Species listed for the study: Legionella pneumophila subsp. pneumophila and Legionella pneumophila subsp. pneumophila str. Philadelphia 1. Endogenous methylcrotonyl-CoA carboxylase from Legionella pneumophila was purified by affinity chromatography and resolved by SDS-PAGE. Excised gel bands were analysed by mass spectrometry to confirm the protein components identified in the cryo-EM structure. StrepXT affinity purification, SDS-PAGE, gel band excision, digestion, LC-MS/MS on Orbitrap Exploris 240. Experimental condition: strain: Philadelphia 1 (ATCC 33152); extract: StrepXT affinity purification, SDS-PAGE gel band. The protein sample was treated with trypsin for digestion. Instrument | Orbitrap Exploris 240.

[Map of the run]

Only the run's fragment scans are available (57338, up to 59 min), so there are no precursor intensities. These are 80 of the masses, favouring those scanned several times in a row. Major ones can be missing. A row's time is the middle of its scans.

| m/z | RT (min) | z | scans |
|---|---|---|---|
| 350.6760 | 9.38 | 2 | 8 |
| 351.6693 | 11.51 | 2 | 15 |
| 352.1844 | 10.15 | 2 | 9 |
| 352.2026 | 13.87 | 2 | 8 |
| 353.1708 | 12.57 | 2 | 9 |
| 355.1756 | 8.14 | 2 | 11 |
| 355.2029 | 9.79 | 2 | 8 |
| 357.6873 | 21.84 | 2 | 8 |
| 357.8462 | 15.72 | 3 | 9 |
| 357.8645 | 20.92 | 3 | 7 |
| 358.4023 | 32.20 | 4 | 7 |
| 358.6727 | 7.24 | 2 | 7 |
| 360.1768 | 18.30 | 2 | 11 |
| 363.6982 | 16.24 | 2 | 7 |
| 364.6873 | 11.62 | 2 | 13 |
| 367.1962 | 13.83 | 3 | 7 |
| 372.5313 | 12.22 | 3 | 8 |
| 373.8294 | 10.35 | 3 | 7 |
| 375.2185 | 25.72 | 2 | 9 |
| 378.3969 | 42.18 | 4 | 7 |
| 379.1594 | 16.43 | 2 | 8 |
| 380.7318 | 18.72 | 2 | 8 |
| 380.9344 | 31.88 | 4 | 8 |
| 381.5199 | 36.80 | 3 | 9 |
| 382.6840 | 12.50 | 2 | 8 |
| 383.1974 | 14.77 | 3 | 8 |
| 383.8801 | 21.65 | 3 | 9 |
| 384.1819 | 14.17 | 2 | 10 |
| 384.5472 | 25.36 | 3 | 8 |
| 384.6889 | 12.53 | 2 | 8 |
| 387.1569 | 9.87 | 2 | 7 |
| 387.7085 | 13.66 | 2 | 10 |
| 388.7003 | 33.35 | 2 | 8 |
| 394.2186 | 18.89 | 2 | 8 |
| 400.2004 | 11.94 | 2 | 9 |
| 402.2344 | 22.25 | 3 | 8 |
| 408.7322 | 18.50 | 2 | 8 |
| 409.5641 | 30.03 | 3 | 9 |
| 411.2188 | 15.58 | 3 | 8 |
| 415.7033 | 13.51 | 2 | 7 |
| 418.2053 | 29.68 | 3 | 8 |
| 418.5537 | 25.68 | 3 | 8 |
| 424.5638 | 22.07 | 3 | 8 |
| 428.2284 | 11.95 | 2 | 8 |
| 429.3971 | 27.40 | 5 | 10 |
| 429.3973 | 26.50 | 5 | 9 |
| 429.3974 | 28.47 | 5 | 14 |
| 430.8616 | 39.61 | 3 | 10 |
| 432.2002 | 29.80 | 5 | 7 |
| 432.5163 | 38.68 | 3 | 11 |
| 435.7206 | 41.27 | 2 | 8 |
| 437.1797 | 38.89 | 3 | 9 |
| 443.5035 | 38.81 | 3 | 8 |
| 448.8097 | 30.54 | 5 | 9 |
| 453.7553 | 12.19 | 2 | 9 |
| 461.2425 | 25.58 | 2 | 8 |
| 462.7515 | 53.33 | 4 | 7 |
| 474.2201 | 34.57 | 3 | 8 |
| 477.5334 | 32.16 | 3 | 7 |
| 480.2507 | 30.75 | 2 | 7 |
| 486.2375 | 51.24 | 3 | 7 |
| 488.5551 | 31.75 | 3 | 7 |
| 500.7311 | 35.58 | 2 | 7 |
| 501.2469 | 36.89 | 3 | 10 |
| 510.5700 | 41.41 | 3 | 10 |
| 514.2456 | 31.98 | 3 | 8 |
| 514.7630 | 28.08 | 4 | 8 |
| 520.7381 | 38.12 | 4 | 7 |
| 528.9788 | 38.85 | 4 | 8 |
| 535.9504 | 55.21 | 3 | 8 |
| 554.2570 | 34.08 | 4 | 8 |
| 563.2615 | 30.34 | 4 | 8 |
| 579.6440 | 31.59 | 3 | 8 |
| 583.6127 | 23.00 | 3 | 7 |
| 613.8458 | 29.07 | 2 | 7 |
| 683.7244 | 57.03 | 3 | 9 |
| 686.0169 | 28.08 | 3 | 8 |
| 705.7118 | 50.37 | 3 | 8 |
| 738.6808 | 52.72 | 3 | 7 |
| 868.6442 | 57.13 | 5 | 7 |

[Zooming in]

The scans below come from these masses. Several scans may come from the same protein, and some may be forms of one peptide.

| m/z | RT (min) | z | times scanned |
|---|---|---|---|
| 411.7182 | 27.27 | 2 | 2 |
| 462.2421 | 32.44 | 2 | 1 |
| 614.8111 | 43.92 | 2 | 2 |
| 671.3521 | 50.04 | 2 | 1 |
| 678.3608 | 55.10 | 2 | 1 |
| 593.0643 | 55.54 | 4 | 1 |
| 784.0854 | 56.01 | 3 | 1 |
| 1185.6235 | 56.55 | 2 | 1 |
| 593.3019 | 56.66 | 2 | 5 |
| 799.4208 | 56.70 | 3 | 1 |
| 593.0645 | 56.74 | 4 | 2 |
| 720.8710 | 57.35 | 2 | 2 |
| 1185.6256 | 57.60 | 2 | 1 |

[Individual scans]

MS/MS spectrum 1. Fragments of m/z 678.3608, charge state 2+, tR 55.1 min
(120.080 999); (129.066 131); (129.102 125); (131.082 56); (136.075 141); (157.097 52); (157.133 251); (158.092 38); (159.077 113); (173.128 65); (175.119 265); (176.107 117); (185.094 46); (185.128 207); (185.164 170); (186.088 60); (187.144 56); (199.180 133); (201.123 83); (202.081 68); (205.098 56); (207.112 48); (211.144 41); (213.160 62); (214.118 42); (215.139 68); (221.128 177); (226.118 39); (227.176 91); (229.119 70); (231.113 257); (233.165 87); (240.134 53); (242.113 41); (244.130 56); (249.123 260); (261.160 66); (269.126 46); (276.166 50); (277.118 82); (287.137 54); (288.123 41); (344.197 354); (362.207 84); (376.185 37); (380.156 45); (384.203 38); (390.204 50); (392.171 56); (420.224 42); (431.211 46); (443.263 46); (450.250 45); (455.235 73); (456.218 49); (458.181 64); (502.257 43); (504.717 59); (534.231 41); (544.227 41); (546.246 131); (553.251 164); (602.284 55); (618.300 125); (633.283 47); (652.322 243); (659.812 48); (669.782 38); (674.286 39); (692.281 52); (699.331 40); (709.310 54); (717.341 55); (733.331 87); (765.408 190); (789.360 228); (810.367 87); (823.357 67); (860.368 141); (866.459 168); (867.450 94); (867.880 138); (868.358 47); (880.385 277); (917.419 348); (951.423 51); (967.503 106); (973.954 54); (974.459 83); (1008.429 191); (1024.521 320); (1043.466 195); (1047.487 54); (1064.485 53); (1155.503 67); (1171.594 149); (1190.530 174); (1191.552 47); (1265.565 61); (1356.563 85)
Annotation: 175.119 y_1; 450.250 y_4; 553.251 y_5; 652.322 y_6; 765.408 y_7; 866.459 y_8; 967.503 y_9; 1024.521 y_10; 1171.594 y_11; 185.128 b_2; 158.092 y_1-NH3; 157.133 a_2; 120.080 imm F
Candidate: ALFGTTLVCGFAR (0.99)
Source protein: Propionyl CoA carboxylase beta subunit (lpg1827, Q5ZUH1)

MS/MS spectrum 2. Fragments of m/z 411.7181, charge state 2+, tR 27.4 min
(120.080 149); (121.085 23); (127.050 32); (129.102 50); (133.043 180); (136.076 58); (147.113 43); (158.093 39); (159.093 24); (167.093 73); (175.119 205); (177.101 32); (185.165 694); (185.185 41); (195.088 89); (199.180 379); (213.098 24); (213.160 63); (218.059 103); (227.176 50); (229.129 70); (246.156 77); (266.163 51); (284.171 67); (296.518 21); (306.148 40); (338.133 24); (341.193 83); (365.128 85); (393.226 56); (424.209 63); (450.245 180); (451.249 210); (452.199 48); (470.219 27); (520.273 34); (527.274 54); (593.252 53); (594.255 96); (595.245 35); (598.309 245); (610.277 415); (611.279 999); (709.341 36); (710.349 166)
Annotation: 175.119 y_1; 246.156 y_2; 393.226 y_3; 450.245 y_4; 610.277 y_5; 709.341 y_6; 213.160 b_2; 158.093 y_1-NH3; 229.129 y_2-NH3; 593.252 y_5-NH3; 185.165 a_2; 365.128 internal-C(cam)GF; 120.080 imm F; 133.043 imm C(cam); 121.085 imm F 13C
Candidate: LVC(cam)GFAR (0.99)
Source protein: Propionyl CoA carboxylase beta subunit (lpg1827, Q5ZUH1)

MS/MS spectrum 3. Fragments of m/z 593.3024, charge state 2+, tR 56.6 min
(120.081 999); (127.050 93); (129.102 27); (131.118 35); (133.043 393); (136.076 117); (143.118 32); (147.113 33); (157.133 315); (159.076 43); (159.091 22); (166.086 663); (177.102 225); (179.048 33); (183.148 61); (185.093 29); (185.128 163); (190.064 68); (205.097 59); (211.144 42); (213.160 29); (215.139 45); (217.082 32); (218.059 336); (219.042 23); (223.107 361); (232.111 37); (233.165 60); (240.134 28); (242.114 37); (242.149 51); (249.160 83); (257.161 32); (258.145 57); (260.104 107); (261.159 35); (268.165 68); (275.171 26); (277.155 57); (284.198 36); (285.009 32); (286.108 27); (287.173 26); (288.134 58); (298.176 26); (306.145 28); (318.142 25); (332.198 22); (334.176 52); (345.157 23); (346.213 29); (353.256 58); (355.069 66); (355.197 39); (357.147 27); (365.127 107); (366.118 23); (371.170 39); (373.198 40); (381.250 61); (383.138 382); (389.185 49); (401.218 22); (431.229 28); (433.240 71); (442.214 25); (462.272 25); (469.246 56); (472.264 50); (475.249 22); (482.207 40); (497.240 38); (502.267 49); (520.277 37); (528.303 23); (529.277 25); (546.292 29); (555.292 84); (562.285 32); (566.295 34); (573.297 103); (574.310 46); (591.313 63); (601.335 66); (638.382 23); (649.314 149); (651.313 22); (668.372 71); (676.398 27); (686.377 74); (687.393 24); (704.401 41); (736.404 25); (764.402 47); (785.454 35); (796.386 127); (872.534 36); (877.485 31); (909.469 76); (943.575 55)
Compared with scan 1, the neutral mass is about 170.12 Da lighter. The peaks in common include that scan's b_2. Shifted by that mass: scan 1's y_5 to 383.138 (y_3 here), y_6 to 482.207 (y_4 here).
Annotation: 166.086 y_1; 223.107 y_2; 383.138 y_3; 482.207 y_4; 185.128 b_2; 332.198 b_3; 591.313 b_6; 704.401 b_7; 205.097 y_2-H2O; 365.127 y_3-H2O; 573.297 b_6-H2O; 785.454 b_8-H2O; 157.133 a_2; 676.398 a_7; 159.076 internal-GT; 190.064 internal-C(cam)G-CO; 213.160 internal-LV; 215.139 internal-TL; 218.059 internal-C(cam)G; 232.111 internal-VC(cam)-CO; 233.165 internal-LF-CO; 260.104 internal-VC(cam); 261.159 internal-LF; 288.134 internal-FGT-H2O; 306.145 internal-FGT; 120.081 imm F; 133.043 imm C(cam)
Candidate: ALFGTTLVC(cam)GF (0.99)
Source protein: Propionyl CoA carboxylase beta subunit (lpg1827, Q5ZUH1)

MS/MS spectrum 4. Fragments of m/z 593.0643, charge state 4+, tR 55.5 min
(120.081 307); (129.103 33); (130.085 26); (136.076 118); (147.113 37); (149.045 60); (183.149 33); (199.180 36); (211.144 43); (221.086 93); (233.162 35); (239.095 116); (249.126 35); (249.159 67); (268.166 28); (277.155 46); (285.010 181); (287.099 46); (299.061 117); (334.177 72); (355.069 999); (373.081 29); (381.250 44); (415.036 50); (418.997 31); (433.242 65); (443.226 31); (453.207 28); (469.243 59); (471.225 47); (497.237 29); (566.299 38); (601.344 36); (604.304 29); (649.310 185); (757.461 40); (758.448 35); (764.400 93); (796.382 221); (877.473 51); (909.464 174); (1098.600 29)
Annotation: 147.113 y_1; 433.242 y_4; 649.310 y_6; 796.382 y_7; 909.464 y_8; 277.155 b_2; 334.177 b_3; 497.237 b_4; 764.400 b_7; 877.473 b_8; 129.103 y_1-H2O; 130.085 y_1-NH3; 249.159 a_2; 469.243 a_4; 268.166 internal-PIG; 287.099 internal-NN(deam)G; 381.250 internal-PIGI; 120.081 imm F; 136.076 imm Y
Candidate: LYGYPIGIIANN(deam)GILFSESAQK (0.75) / LYGYPIGIIAN(deam)NGILFSESAQK (0.15)
Source protein: Propionyl CoA carboxylase beta subunit (lpg1827, Q5ZUH1)

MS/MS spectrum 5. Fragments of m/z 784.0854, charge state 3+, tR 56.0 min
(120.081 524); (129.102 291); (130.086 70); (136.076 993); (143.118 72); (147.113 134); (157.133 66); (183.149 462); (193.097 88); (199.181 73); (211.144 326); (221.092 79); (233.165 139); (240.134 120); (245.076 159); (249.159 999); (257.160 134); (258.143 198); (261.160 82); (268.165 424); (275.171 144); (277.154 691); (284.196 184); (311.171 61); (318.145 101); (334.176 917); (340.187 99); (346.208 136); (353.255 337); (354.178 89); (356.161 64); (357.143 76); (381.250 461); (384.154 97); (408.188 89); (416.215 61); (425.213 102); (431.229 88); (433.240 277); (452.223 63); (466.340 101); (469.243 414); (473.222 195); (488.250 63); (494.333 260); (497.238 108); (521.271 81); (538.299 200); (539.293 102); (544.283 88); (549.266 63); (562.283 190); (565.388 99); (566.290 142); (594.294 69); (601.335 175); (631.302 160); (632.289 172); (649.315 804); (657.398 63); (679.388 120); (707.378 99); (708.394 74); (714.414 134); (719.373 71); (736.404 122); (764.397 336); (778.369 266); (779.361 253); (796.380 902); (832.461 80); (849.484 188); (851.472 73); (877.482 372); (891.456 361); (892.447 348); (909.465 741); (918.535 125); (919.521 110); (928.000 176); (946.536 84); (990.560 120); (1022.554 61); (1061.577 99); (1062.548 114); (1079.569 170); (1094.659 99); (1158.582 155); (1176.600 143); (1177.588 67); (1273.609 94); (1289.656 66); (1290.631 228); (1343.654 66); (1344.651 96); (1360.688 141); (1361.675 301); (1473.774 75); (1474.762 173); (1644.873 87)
Annotation: no assignments
Candidate: unknown

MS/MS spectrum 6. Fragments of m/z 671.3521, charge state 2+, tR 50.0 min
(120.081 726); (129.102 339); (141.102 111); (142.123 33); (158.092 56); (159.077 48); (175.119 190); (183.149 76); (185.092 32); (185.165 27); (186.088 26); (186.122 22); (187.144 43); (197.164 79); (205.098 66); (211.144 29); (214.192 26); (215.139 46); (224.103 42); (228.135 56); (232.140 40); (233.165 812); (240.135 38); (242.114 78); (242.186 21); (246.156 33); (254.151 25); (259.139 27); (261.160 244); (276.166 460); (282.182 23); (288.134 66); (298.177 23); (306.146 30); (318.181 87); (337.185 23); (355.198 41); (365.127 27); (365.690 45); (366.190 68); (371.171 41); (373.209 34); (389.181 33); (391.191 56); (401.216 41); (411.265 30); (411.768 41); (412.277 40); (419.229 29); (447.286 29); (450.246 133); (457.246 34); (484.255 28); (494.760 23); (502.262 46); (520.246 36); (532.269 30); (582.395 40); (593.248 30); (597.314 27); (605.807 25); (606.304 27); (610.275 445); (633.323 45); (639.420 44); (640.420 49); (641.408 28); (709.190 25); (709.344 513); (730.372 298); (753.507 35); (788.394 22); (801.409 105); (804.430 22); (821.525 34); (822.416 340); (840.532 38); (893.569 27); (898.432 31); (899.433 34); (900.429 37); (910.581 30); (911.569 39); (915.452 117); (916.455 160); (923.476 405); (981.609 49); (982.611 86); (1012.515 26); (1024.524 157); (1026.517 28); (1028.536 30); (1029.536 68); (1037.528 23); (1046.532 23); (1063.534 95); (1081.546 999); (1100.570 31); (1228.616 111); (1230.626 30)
Compared with scan 2, this peptide measures about 519.27 Da heavier. The peaks in common include that scan's y_1, y_2, y_4, y_5 and y_6.
Annotation: 175.119 y_1; 246.156 y_2; 450.246 y_4; 610.275 y_5; 709.344 y_6; 923.476 y_8; 1024.524 y_9; 1081.546 y_10; 1228.616 y_11; 261.160 b_2; 318.181 b_3; 419.229 b_4; 158.092 y_1-NH3; 593.248 y_5-NH3; 1063.534 y_10-H2O; 532.269 y_10-H2O^2+; 605.807 y_11-H2O^2+; 401.216 b_4-H2O; 502.262 b_5-H2O; 233.165 a_2; 159.077 internal-GT; 187.144 internal-TL-CO; 205.098 internal-FG; 215.139 internal-TL; 288.134 internal-FGT-H2O; 306.146 internal-FGT; 365.127 internal-C(cam)GF; 373.209 internal-GTTL; 120.081 imm F; 606.304 y_11-H2O^2+ 13C
Candidate: LFGTTLVC(cam)GFAR (0.99)
Source protein: Propionyl CoA carboxylase beta subunit (lpg1827, Q5ZUH1)

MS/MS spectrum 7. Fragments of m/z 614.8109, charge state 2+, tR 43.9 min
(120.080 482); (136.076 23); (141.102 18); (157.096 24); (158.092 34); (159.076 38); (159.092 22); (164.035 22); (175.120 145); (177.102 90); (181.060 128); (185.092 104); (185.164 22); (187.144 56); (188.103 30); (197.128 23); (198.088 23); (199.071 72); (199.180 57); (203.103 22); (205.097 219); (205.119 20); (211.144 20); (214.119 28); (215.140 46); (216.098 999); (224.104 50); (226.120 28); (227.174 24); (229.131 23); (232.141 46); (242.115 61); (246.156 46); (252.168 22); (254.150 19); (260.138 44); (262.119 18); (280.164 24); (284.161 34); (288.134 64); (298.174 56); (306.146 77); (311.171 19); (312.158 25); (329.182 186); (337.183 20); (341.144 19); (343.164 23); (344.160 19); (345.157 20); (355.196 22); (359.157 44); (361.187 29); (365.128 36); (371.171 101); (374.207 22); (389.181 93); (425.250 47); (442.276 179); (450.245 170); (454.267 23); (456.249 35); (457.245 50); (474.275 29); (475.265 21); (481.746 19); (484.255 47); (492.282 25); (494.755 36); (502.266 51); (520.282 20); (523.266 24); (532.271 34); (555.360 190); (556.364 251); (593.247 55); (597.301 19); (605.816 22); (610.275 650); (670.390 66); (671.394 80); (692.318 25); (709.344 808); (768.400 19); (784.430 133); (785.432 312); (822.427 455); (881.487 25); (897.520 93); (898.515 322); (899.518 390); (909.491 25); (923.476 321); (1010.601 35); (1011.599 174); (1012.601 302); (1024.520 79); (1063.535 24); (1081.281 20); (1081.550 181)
Relative to scan 6, this peptide measures about 113.08 Da lighter. Recurring here: scan 6's y_1, y_2, y_4, y_5, y_6, y_8, y_9 and y_10. Moved by the same mass: that scan's b_3 to 205.097 (b_2 here), b_4 to 306.146 (b_3 here).
Annotation: 175.120 y_1; 246.156 y_2; 450.245 y_4; 610.275 y_5; 709.344 y_6; 822.427 y_7; 923.476 y_8; 1024.520 y_9; 1081.550 y_10; 205.097 b_2; 306.146 b_3; 520.282 b_5; 158.092 y_1-NH3; 229.131 y_2-NH3; 593.247 y_5-NH3; 692.318 y_6-NH3; 1063.535 y_10-H2O; 532.271 y_10-H2O^2+; 288.134 b_3-H2O; 389.181 b_4-H2O; 502.266 b_5-H2O; 177.102 a_2; 492.282 a_5; 159.076 internal-GT; 185.092 internal-TT-H2O; 187.144 internal-TL-CO; 197.128 internal-TL-H2O; 203.103 internal-TT; 215.140 internal-TL; 365.128 internal-C(cam)GF; 120.080 imm F
Candidate: FGTTLVC(cam)GFAR (0.99)
Source protein: Propionyl CoA carboxylase beta subunit (lpg1827, Q5ZUH1)

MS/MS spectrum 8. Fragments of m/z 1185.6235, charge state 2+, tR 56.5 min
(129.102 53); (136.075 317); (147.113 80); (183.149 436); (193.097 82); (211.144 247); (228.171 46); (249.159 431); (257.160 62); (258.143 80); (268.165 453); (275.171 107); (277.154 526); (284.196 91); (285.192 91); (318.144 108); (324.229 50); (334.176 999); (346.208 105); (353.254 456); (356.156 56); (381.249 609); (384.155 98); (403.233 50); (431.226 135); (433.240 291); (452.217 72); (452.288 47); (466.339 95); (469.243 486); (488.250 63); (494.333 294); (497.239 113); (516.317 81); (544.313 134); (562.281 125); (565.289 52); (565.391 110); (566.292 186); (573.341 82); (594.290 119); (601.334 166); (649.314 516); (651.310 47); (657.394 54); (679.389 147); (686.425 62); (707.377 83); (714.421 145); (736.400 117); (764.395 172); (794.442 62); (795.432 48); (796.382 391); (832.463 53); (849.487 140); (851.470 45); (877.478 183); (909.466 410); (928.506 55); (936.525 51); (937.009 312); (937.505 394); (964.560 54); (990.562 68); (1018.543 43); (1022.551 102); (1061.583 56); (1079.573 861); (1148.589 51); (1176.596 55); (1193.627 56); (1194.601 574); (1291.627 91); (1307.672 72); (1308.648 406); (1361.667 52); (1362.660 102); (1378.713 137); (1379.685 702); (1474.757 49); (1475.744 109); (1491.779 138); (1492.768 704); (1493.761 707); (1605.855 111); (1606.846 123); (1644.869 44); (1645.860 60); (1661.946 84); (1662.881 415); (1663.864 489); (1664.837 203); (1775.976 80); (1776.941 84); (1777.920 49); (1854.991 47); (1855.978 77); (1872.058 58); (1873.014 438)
Annotation: 147.113 y_1; 275.171 y_2; 346.208 y_3; 433.240 y_4; 562.281 y_5; 649.314 y_6; 796.382 y_7; 909.466 y_8; 1022.551 y_9; 1079.573 y_10; 1194.601 y_11; 1308.648 y_12; 1379.685 y_13; 1492.768 y_14; 1605.855 y_15; 1662.881 y_16; 1775.976 y_17; 1873.014 y_18; 937.009 y_18^2+; 1018.543 y_19^2+; 277.154 b_2; 334.176 b_3; 497.239 b_4; 594.290 b_5; 707.377 b_6; 764.395 b_7; 877.478 b_8; 990.562 b_9; 129.102 y_1-H2O; 257.160 y_2-H2O; 258.143 y_2-NH3; 1291.627 y_12-NH3; 1361.667 y_13-H2O; 1362.660 y_13-NH3; 1474.757 y_14-H2O; 1475.744 y_14-NH3; 1644.869 y_16-H2O; 1645.860 y_16-NH3; 1854.991 y_18-H2O; 1855.978 y_18-NH3; 928.506 y_18-NH3^2+; 249.159 a_2; 469.243 a_4; 736.400 a_7; 849.487 a_8; 1176.596 p-NH3^2+; 183.149 internal-PI-CO; 211.144 internal-PI; 268.165 internal-PIG; 284.196 internal-IGI; 318.144 internal-GYP; 381.249 internal-PIGI; 384.155 internal-YGY; 431.226 internal-GYPI; 494.333 internal-PIGII; 136.075 imm Y; 937.505 y_18^2+ 13C; 1493.761 y_14 13C; 1606.846 y_15 13C
Candidate: LYGYPIGIIANN(deam)GILFSESAQK isolated at M+1 (0.90)
Source protein: Propionyl CoA carboxylase beta subunit (lpg1827, Q5ZUH1)

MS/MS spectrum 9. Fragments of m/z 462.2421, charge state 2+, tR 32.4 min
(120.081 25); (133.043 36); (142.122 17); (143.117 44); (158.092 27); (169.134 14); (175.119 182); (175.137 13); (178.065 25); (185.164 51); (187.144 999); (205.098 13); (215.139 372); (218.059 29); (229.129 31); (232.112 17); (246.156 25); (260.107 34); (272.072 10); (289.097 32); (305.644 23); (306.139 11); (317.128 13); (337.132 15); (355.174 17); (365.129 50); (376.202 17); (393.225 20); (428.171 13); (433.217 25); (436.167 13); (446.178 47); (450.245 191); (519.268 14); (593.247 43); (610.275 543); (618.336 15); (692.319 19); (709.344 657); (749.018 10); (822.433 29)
Compared with scan 2, the neutral mass is about 101.05 Da heavier. Recurring here: that scan's y_1, y_2, y_3, y_4, y_5 and y_6.
Annotation: 175.119 y_1; 246.156 y_2; 393.225 y_3; 450.245 y_4; 610.275 y_5; 305.644 y_5^2+; 709.344 y_6; 355.174 y_6^2+; 822.433 y_7; 215.139 b_2; 158.092 y_1-NH3; 229.129 y_2-NH3; 433.217 y_4-NH3; 593.247 y_5-NH3; 692.319 y_6-NH3; 187.144 a_2; 205.098 internal-GF; 218.059 internal-C(cam)G; 232.112 internal-VC(cam)-CO; 260.107 internal-VC(cam); 317.128 internal-VC(cam)G; 365.129 internal-C(cam)GF; 436.167 internal-C(cam)GFA; 120.081 imm F; 133.043 imm C(cam)
Candidate: TLVC(cam)GFAR (0.99)
Source protein: Propionyl CoA carboxylase beta subunit (lpg1827, Q5ZUH1)

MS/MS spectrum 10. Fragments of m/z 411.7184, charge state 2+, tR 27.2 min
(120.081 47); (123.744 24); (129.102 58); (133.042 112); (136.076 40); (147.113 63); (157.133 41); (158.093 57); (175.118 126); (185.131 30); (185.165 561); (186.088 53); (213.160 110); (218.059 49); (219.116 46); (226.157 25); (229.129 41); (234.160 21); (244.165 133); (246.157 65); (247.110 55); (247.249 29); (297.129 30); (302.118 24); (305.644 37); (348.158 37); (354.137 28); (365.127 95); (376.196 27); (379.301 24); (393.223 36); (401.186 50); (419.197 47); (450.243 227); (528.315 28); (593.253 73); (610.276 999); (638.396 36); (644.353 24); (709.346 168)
The same precursor as scan 2 and at about the same time. Recurring here: that scan's b_2, y_1, y_2, y_3, y_4, y_5 and y_6.
Annotation: 175.118 y_1; 246.157 y_2; 393.223 y_3; 450.243 y_4; 610.276 y_5; 305.644 y_5^2+; 709.346 y_6; 213.160 b_2; 158.093 y_1-NH3; 229.129 y_2-NH3; 376.196 y_3-NH3; 593.253 y_5-NH3; 297.129 y_5-NH3^2+; 185.165 a_2; 218.059 internal-C(cam)G; 365.127 internal-C(cam)GF; 120.081 imm F; 133.042 imm C(cam)
Candidate: LVC(cam)GFAR (0.99)
Source protein: Propionyl CoA carboxylase beta subunit (lpg1827, Q5ZUH1)

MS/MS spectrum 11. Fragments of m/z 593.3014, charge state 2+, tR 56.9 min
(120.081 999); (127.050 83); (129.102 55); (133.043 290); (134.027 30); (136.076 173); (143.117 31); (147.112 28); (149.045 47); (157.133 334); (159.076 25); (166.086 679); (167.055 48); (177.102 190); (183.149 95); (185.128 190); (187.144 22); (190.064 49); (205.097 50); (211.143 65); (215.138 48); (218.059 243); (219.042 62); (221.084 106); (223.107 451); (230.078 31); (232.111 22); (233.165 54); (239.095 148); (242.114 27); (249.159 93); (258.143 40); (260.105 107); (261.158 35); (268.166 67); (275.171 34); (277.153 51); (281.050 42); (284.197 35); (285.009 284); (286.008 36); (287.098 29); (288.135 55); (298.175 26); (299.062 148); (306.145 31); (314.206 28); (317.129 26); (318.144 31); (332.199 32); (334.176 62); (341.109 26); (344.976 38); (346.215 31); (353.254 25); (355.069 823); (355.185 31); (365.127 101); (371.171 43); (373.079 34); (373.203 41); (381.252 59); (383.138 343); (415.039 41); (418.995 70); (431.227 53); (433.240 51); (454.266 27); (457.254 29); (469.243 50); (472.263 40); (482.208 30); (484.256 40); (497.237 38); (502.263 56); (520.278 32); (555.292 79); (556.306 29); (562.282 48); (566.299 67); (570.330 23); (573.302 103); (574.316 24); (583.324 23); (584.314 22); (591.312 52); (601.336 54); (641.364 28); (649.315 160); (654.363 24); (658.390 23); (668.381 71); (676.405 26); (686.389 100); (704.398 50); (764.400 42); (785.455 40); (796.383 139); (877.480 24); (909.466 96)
Same precursor as scan 3 and at about the same time. The peaks in common include that scan's b_2, b_3, b_6, b_7, y_1, y_2, y_3 and y_4.
Annotation: 166.086 y_1; 223.107 y_2; 383.138 y_3; 482.208 y_4; 185.128 b_2; 332.199 b_3; 591.312 b_6; 704.398 b_7; 205.097 y_2-H2O; 365.127 y_3-H2O; 573.302 b_6-H2O; 686.389 b_7-H2O; 785.455 b_8-H2O; 157.133 a_2; 676.405 a_7; 288.135 internal-FGT-H2O; 306.145 internal-FGT; 314.206 internal-TLV; 317.129 internal-VC(cam)G; 120.081 imm F; 133.043 imm C(cam)
Candidate: ALFGTTLVC(cam)GF (0.99)
Source protein: Propionyl CoA carboxylase beta subunit (lpg1827, Q5ZUH1)

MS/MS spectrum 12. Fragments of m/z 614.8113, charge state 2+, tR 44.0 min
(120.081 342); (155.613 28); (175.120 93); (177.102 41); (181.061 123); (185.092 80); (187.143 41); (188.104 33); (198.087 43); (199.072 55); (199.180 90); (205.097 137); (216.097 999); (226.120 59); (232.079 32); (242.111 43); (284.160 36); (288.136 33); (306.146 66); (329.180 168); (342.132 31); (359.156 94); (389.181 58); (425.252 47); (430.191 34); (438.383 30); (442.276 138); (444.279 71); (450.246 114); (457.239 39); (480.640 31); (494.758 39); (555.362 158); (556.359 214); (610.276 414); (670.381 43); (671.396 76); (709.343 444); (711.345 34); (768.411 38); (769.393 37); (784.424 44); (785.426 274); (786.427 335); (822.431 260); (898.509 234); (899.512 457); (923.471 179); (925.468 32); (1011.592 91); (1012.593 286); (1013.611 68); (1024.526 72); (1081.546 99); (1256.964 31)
Same precursor as scan 7 and at about the same time. The peaks in common include that scan's y_1, y_4, y_5, y_6, y_7, y_8, y_9 and y_10.
Annotation: 175.120 y_1; 450.246 y_4; 610.276 y_5; 709.343 y_6; 822.431 y_7; 923.471 y_8; 1024.526 y_9; 1081.546 y_10; 205.097 b_2; 306.146 b_3; 288.136 b_3-H2O; 389.181 b_4-H2O; 177.102 a_2; 120.081 imm F
Candidate: FGTTLVC(cam)GFAR (0.99)
Source protein: Propionyl CoA carboxylase beta subunit (lpg1827, Q5ZUH1)

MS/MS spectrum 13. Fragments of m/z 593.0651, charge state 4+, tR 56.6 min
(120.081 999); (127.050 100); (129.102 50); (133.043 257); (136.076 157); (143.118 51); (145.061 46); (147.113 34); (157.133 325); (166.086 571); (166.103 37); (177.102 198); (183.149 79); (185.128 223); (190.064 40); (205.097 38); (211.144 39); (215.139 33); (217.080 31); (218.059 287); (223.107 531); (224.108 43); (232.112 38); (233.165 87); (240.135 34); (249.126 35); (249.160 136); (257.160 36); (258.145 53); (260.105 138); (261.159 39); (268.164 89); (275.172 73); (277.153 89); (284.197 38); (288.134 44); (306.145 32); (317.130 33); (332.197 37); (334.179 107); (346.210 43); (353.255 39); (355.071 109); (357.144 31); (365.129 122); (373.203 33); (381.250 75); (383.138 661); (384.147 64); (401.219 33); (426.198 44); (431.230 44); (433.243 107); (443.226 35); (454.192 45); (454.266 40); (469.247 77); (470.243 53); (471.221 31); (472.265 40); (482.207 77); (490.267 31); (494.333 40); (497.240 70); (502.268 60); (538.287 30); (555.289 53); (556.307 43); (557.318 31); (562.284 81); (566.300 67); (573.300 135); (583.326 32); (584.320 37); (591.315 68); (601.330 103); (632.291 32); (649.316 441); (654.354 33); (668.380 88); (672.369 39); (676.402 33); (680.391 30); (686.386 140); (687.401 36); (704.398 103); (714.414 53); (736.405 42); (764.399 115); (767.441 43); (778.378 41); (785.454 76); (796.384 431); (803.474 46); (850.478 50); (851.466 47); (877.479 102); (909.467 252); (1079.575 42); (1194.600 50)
Annotation: 147.113 y_1; 275.172 y_2; 346.210 y_3; 433.243 y_4; 562.284 y_5; 649.316 y_6; 796.384 y_7; 909.467 y_8; 1079.575 y_10; 1194.600 y_11; 277.153 b_2; 334.179 b_3; 497.240 b_4; 764.399 b_7; 877.479 b_8; 129.102 y_1-H2O; 257.160 y_2-H2O; 258.145 y_2-NH3; 632.291 y_6-NH3; 778.378 y_7-H2O; 249.160 a_2; 469.247 a_4; 736.405 a_7; 268.164 internal-PIG; 284.197 internal-IGI; 381.250 internal-PIGI; 431.230 internal-GYPI; 494.333 internal-PIGII; 120.081 imm F; 136.076 imm Y
Candidate: LYGYPIGIIANN(deam)GILFSESAQK (0.85)
Source protein: Propionyl CoA carboxylase beta subunit (lpg1827, Q5ZUH1)

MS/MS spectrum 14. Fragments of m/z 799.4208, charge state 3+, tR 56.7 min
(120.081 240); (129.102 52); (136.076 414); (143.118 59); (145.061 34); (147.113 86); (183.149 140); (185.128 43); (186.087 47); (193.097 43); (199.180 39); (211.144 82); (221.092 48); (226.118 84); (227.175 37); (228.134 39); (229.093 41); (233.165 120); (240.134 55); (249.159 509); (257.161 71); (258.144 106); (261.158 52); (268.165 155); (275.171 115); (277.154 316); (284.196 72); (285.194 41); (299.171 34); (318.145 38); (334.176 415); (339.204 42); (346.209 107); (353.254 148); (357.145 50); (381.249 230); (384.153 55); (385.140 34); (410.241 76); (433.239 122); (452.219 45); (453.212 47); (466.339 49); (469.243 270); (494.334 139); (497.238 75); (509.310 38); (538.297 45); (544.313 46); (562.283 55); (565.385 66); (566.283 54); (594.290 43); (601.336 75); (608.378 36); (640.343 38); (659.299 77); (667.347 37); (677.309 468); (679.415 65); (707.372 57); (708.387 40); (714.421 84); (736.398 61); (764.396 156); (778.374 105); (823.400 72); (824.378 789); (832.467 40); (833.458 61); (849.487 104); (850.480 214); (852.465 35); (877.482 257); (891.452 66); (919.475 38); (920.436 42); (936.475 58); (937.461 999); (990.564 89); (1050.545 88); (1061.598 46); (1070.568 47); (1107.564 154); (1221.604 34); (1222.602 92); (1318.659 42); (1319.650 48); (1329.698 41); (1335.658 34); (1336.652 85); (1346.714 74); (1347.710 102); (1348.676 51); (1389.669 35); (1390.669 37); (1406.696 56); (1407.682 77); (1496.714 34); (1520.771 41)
Relative to scan 13, this peptide measures about 27.01 Da heavier. The peaks in common include that scan's b_4, b_7, b_8, y_1, y_2, y_3, y_4 and y_5. Moved by the same mass: that scan's y_11 to 1221.604.
Annotation: 147.113 y_1; 275.171 y_2; 346.209 y_3; 433.239 y_4; 562.283 y_5; 677.309 y_6; 824.378 y_7; 937.461 y_8; 1050.545 y_9; 1107.564 y_10; 1221.604 y_11; 1335.658 y_12; 1406.696 y_13; 277.154 b_2; 334.176 b_3; 497.238 b_4; 594.290 b_5; 707.372 b_6; 764.396 b_7; 877.482 b_8; 990.564 b_9; 1061.598 b_10; 1346.714 b_13; 129.102 y_1-H2O; 257.161 y_2-H2O; 258.144 y_2-NH3; 659.299 y_6-H2O; 920.436 y_8-NH3; 1389.669 y_13-NH3; 1329.698 b_13-NH3; 249.159 a_2; 469.243 a_4; 736.398 a_7; 849.487 a_8; 183.149 internal-PI-CO; 185.128 internal-IA; 186.087 internal-AN; 193.097 internal-YG-CO; 199.180 internal-II-CO; 211.144 internal-PI; 221.092 internal-YG; 227.175 internal-II; 229.093 internal-NN; 233.165 internal-LF-CO; 261.158 internal-LF; 268.165 internal-PIG; 284.196 internal-IGI; 299.171 internal-IAN; 318.145 internal-GYP; 381.249 internal-PIGI; 384.153 internal-YGY; 494.334 internal-PIGII; 120.081 imm F; 136.076 imm Y; 1347.710 b_13 13C; 1390.669 y_13-NH3 13C
Candidate: LYGYPIGIIANNGILFS(fo)ESAQK (0.90)
Source protein: Propionyl CoA carboxylase beta subunit (lpg1827, Q5ZUH1)

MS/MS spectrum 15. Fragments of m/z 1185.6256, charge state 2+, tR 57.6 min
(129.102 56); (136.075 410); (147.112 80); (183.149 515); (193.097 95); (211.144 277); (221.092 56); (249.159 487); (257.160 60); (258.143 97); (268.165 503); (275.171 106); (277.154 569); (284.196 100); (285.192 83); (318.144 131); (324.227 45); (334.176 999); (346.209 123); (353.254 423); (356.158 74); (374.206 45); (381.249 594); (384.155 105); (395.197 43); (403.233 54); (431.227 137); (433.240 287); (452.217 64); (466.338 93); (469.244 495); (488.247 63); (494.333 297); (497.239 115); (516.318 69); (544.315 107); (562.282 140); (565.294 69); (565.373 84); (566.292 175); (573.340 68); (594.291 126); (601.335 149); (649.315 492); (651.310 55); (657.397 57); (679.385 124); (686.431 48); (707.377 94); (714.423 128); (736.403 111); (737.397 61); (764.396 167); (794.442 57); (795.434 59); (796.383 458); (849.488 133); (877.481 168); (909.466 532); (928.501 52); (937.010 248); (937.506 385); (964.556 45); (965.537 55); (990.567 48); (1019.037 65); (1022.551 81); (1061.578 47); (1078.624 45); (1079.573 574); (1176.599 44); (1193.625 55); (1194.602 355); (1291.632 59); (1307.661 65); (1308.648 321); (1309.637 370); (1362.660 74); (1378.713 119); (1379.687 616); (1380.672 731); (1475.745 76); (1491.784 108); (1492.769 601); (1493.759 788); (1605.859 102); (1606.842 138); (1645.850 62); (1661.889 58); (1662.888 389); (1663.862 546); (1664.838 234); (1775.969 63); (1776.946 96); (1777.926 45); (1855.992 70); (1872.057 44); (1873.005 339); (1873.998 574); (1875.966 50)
Annotation: 147.112 y_1; 275.171 y_2; 346.209 y_3; 433.240 y_4; 562.282 y_5; 649.315 y_6; 796.383 y_7; 909.466 y_8; 1022.551 y_9; 1079.573 y_10; 1194.602 y_11; 1308.648 y_12; 1379.687 y_13; 1492.769 y_14; 1605.859 y_15; 1775.969 y_17; 1873.005 y_18; 937.010 y_18^2+; 277.154 b_2; 334.176 b_3; 497.239 b_4; 594.291 b_5; 707.377 b_6; 764.396 b_7; 877.481 b_8; 990.567 b_9; 129.102 y_1-H2O; 257.160 y_2-H2O; 258.143 y_2-NH3; 1362.660 y_13-NH3; 1475.745 y_14-NH3; 1645.850 y_16-NH3; 1855.992 y_18-NH3; 928.501 y_18-NH3^2+; 249.159 a_2; 469.244 a_4; 679.385 a_6; 736.403 a_7; 849.488 a_8; 1176.599 p-NH3^2+; 183.149 internal-PI-CO; 193.097 internal-YG-CO; 211.144 internal-PI; 221.092 internal-YG; 268.165 internal-PIG; 284.196 internal-IGI; 318.144 internal-GYP; 374.206 internal-YPI; 381.249 internal-PIGI; 384.155 internal-YGY; 431.227 internal-GYPI; 494.333 internal-PIGII; 565.373 internal-PIGIIA; 136.075 imm Y; 937.506 y_18^2+ 13C; 1873.998 y_18 13C
Candidate: LYGYPIGIIANN(deam)GILFSESAQK isolated at M+1 (0.90)
Source protein: Propionyl CoA carboxylase beta subunit (lpg1827, Q5ZUH1)

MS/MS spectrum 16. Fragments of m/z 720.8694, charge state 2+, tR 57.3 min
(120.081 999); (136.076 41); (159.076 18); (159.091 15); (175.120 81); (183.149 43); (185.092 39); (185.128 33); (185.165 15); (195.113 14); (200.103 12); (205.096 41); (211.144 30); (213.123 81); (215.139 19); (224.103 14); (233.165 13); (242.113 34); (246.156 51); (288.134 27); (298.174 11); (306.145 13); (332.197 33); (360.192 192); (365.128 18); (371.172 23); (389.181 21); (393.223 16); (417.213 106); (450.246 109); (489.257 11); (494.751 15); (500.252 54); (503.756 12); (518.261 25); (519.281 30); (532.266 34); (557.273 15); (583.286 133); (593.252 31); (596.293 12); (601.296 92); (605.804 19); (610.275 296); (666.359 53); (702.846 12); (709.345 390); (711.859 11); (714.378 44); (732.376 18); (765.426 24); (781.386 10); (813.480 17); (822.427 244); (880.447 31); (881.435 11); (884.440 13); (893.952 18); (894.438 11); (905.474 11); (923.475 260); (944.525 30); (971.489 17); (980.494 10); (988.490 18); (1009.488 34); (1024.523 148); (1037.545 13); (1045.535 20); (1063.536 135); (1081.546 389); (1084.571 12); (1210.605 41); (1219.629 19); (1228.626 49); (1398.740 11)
Relative to scan 6, this peptide measures about 99.03 Da heavier. The peaks in common include that scan's y_1, y_2, y_4, y_5, y_6, y_8, y_9 and y_10. Shifted by that mass: scan 6's b_2 to 360.192 (b_3 here), b_3 to 417.213 (b_4 here), b_4 to 518.261 (b_5 here).
Annotation: 175.120 y_1; 246.156 y_2; 393.223 y_3; 450.246 y_4; 610.275 y_5; 709.345 y_6; 822.427 y_7; 923.475 y_8; 1024.523 y_9; 1081.546 y_10; 213.123 b_2; 360.192 b_3; 417.213 b_4; 518.261 b_5; 593.252 y_5-NH3; 905.474 y_8-H2O; 503.756 y_9-H2O^2+; 1063.536 y_10-H2O; 532.266 y_10-H2O^2+; 1210.605 y_11-H2O; 605.804 y_11-H2O^2+; 195.113 b_2-H2O; 500.252 b_5-H2O; 601.296 b_6-H2O; 714.378 b_7-H2O; 185.128 a_2; 332.197 a_3; 711.859 p-H2O^2+; 159.076 internal-GT; 205.096 internal-FG; 215.139 internal-TL; 288.134 internal-FGT-H2O; 306.145 internal-FGT; 365.128 internal-C(cam)GF; 120.081 imm F
Candidate: (fo)-ALFGTTLVC(cam)GFAR (0.85)
Source protein: Propionyl CoA carboxylase beta subunit (lpg1827, Q5ZUH1)

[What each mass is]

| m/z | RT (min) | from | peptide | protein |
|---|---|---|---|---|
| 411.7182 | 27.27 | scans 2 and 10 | LVC(cam)GFAR | Propionyl CoA carboxylase beta subunit (Q5ZUH1) |
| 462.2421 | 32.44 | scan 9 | TLVC(cam)GFAR | Propionyl CoA carboxylase beta subunit (Q5ZUH1) |
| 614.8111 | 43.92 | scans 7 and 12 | FGTTLVC(cam)GFAR | Propionyl CoA carboxylase beta subunit (Q5ZUH1) |
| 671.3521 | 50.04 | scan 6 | LFGTTLVC(cam)GFAR | Propionyl CoA carboxylase beta subunit (Q5ZUH1) |
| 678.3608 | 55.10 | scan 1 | ALFGTTLVCGFAR | Propionyl CoA carboxylase beta subunit (Q5ZUH1) |
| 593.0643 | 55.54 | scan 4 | LYGYPIGIIANN(deam)GILFSESAQK (uncertain) | Propionyl CoA carboxylase beta subunit (Q5ZUH1) |
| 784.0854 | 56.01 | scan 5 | unassigned | - |
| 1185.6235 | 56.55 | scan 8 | LYGYPIGIIANN(deam)GILFSESAQK isolated at M+1 | Propionyl CoA carboxylase beta subunit (Q5ZUH1) |
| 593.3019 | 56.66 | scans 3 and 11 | ALFGTTLVC(cam)GF | Propionyl CoA carboxylase beta subunit (Q5ZUH1) |
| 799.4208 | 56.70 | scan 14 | LYGYPIGIIANNGILFS(fo)ESAQK | Propionyl CoA carboxylase beta subunit (Q5ZUH1) |
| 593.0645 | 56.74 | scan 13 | LYGYPIGIIANN(deam)GILFSESAQK | Propionyl CoA carboxylase beta subunit (Q5ZUH1) |
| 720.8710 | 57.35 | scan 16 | (fo)-ALFGTTLVC(cam)GFAR | Propionyl CoA carboxylase beta subunit (Q5ZUH1) |
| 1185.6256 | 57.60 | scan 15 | LYGYPIGIIANN(deam)GILFSESAQK isolated at M+1 | Propionyl CoA carboxylase beta subunit (Q5ZUH1) |

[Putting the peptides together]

- Scans 1, 2, 3, 4, 6, 7, 8, 9, 10, 11, 12, 13, 14, 15 and 16: 7 peptides of Propionyl CoA carboxylase beta subunit (lpg1827, Q5ZUH1). These scans cover residues 321-355 of its 535 residues.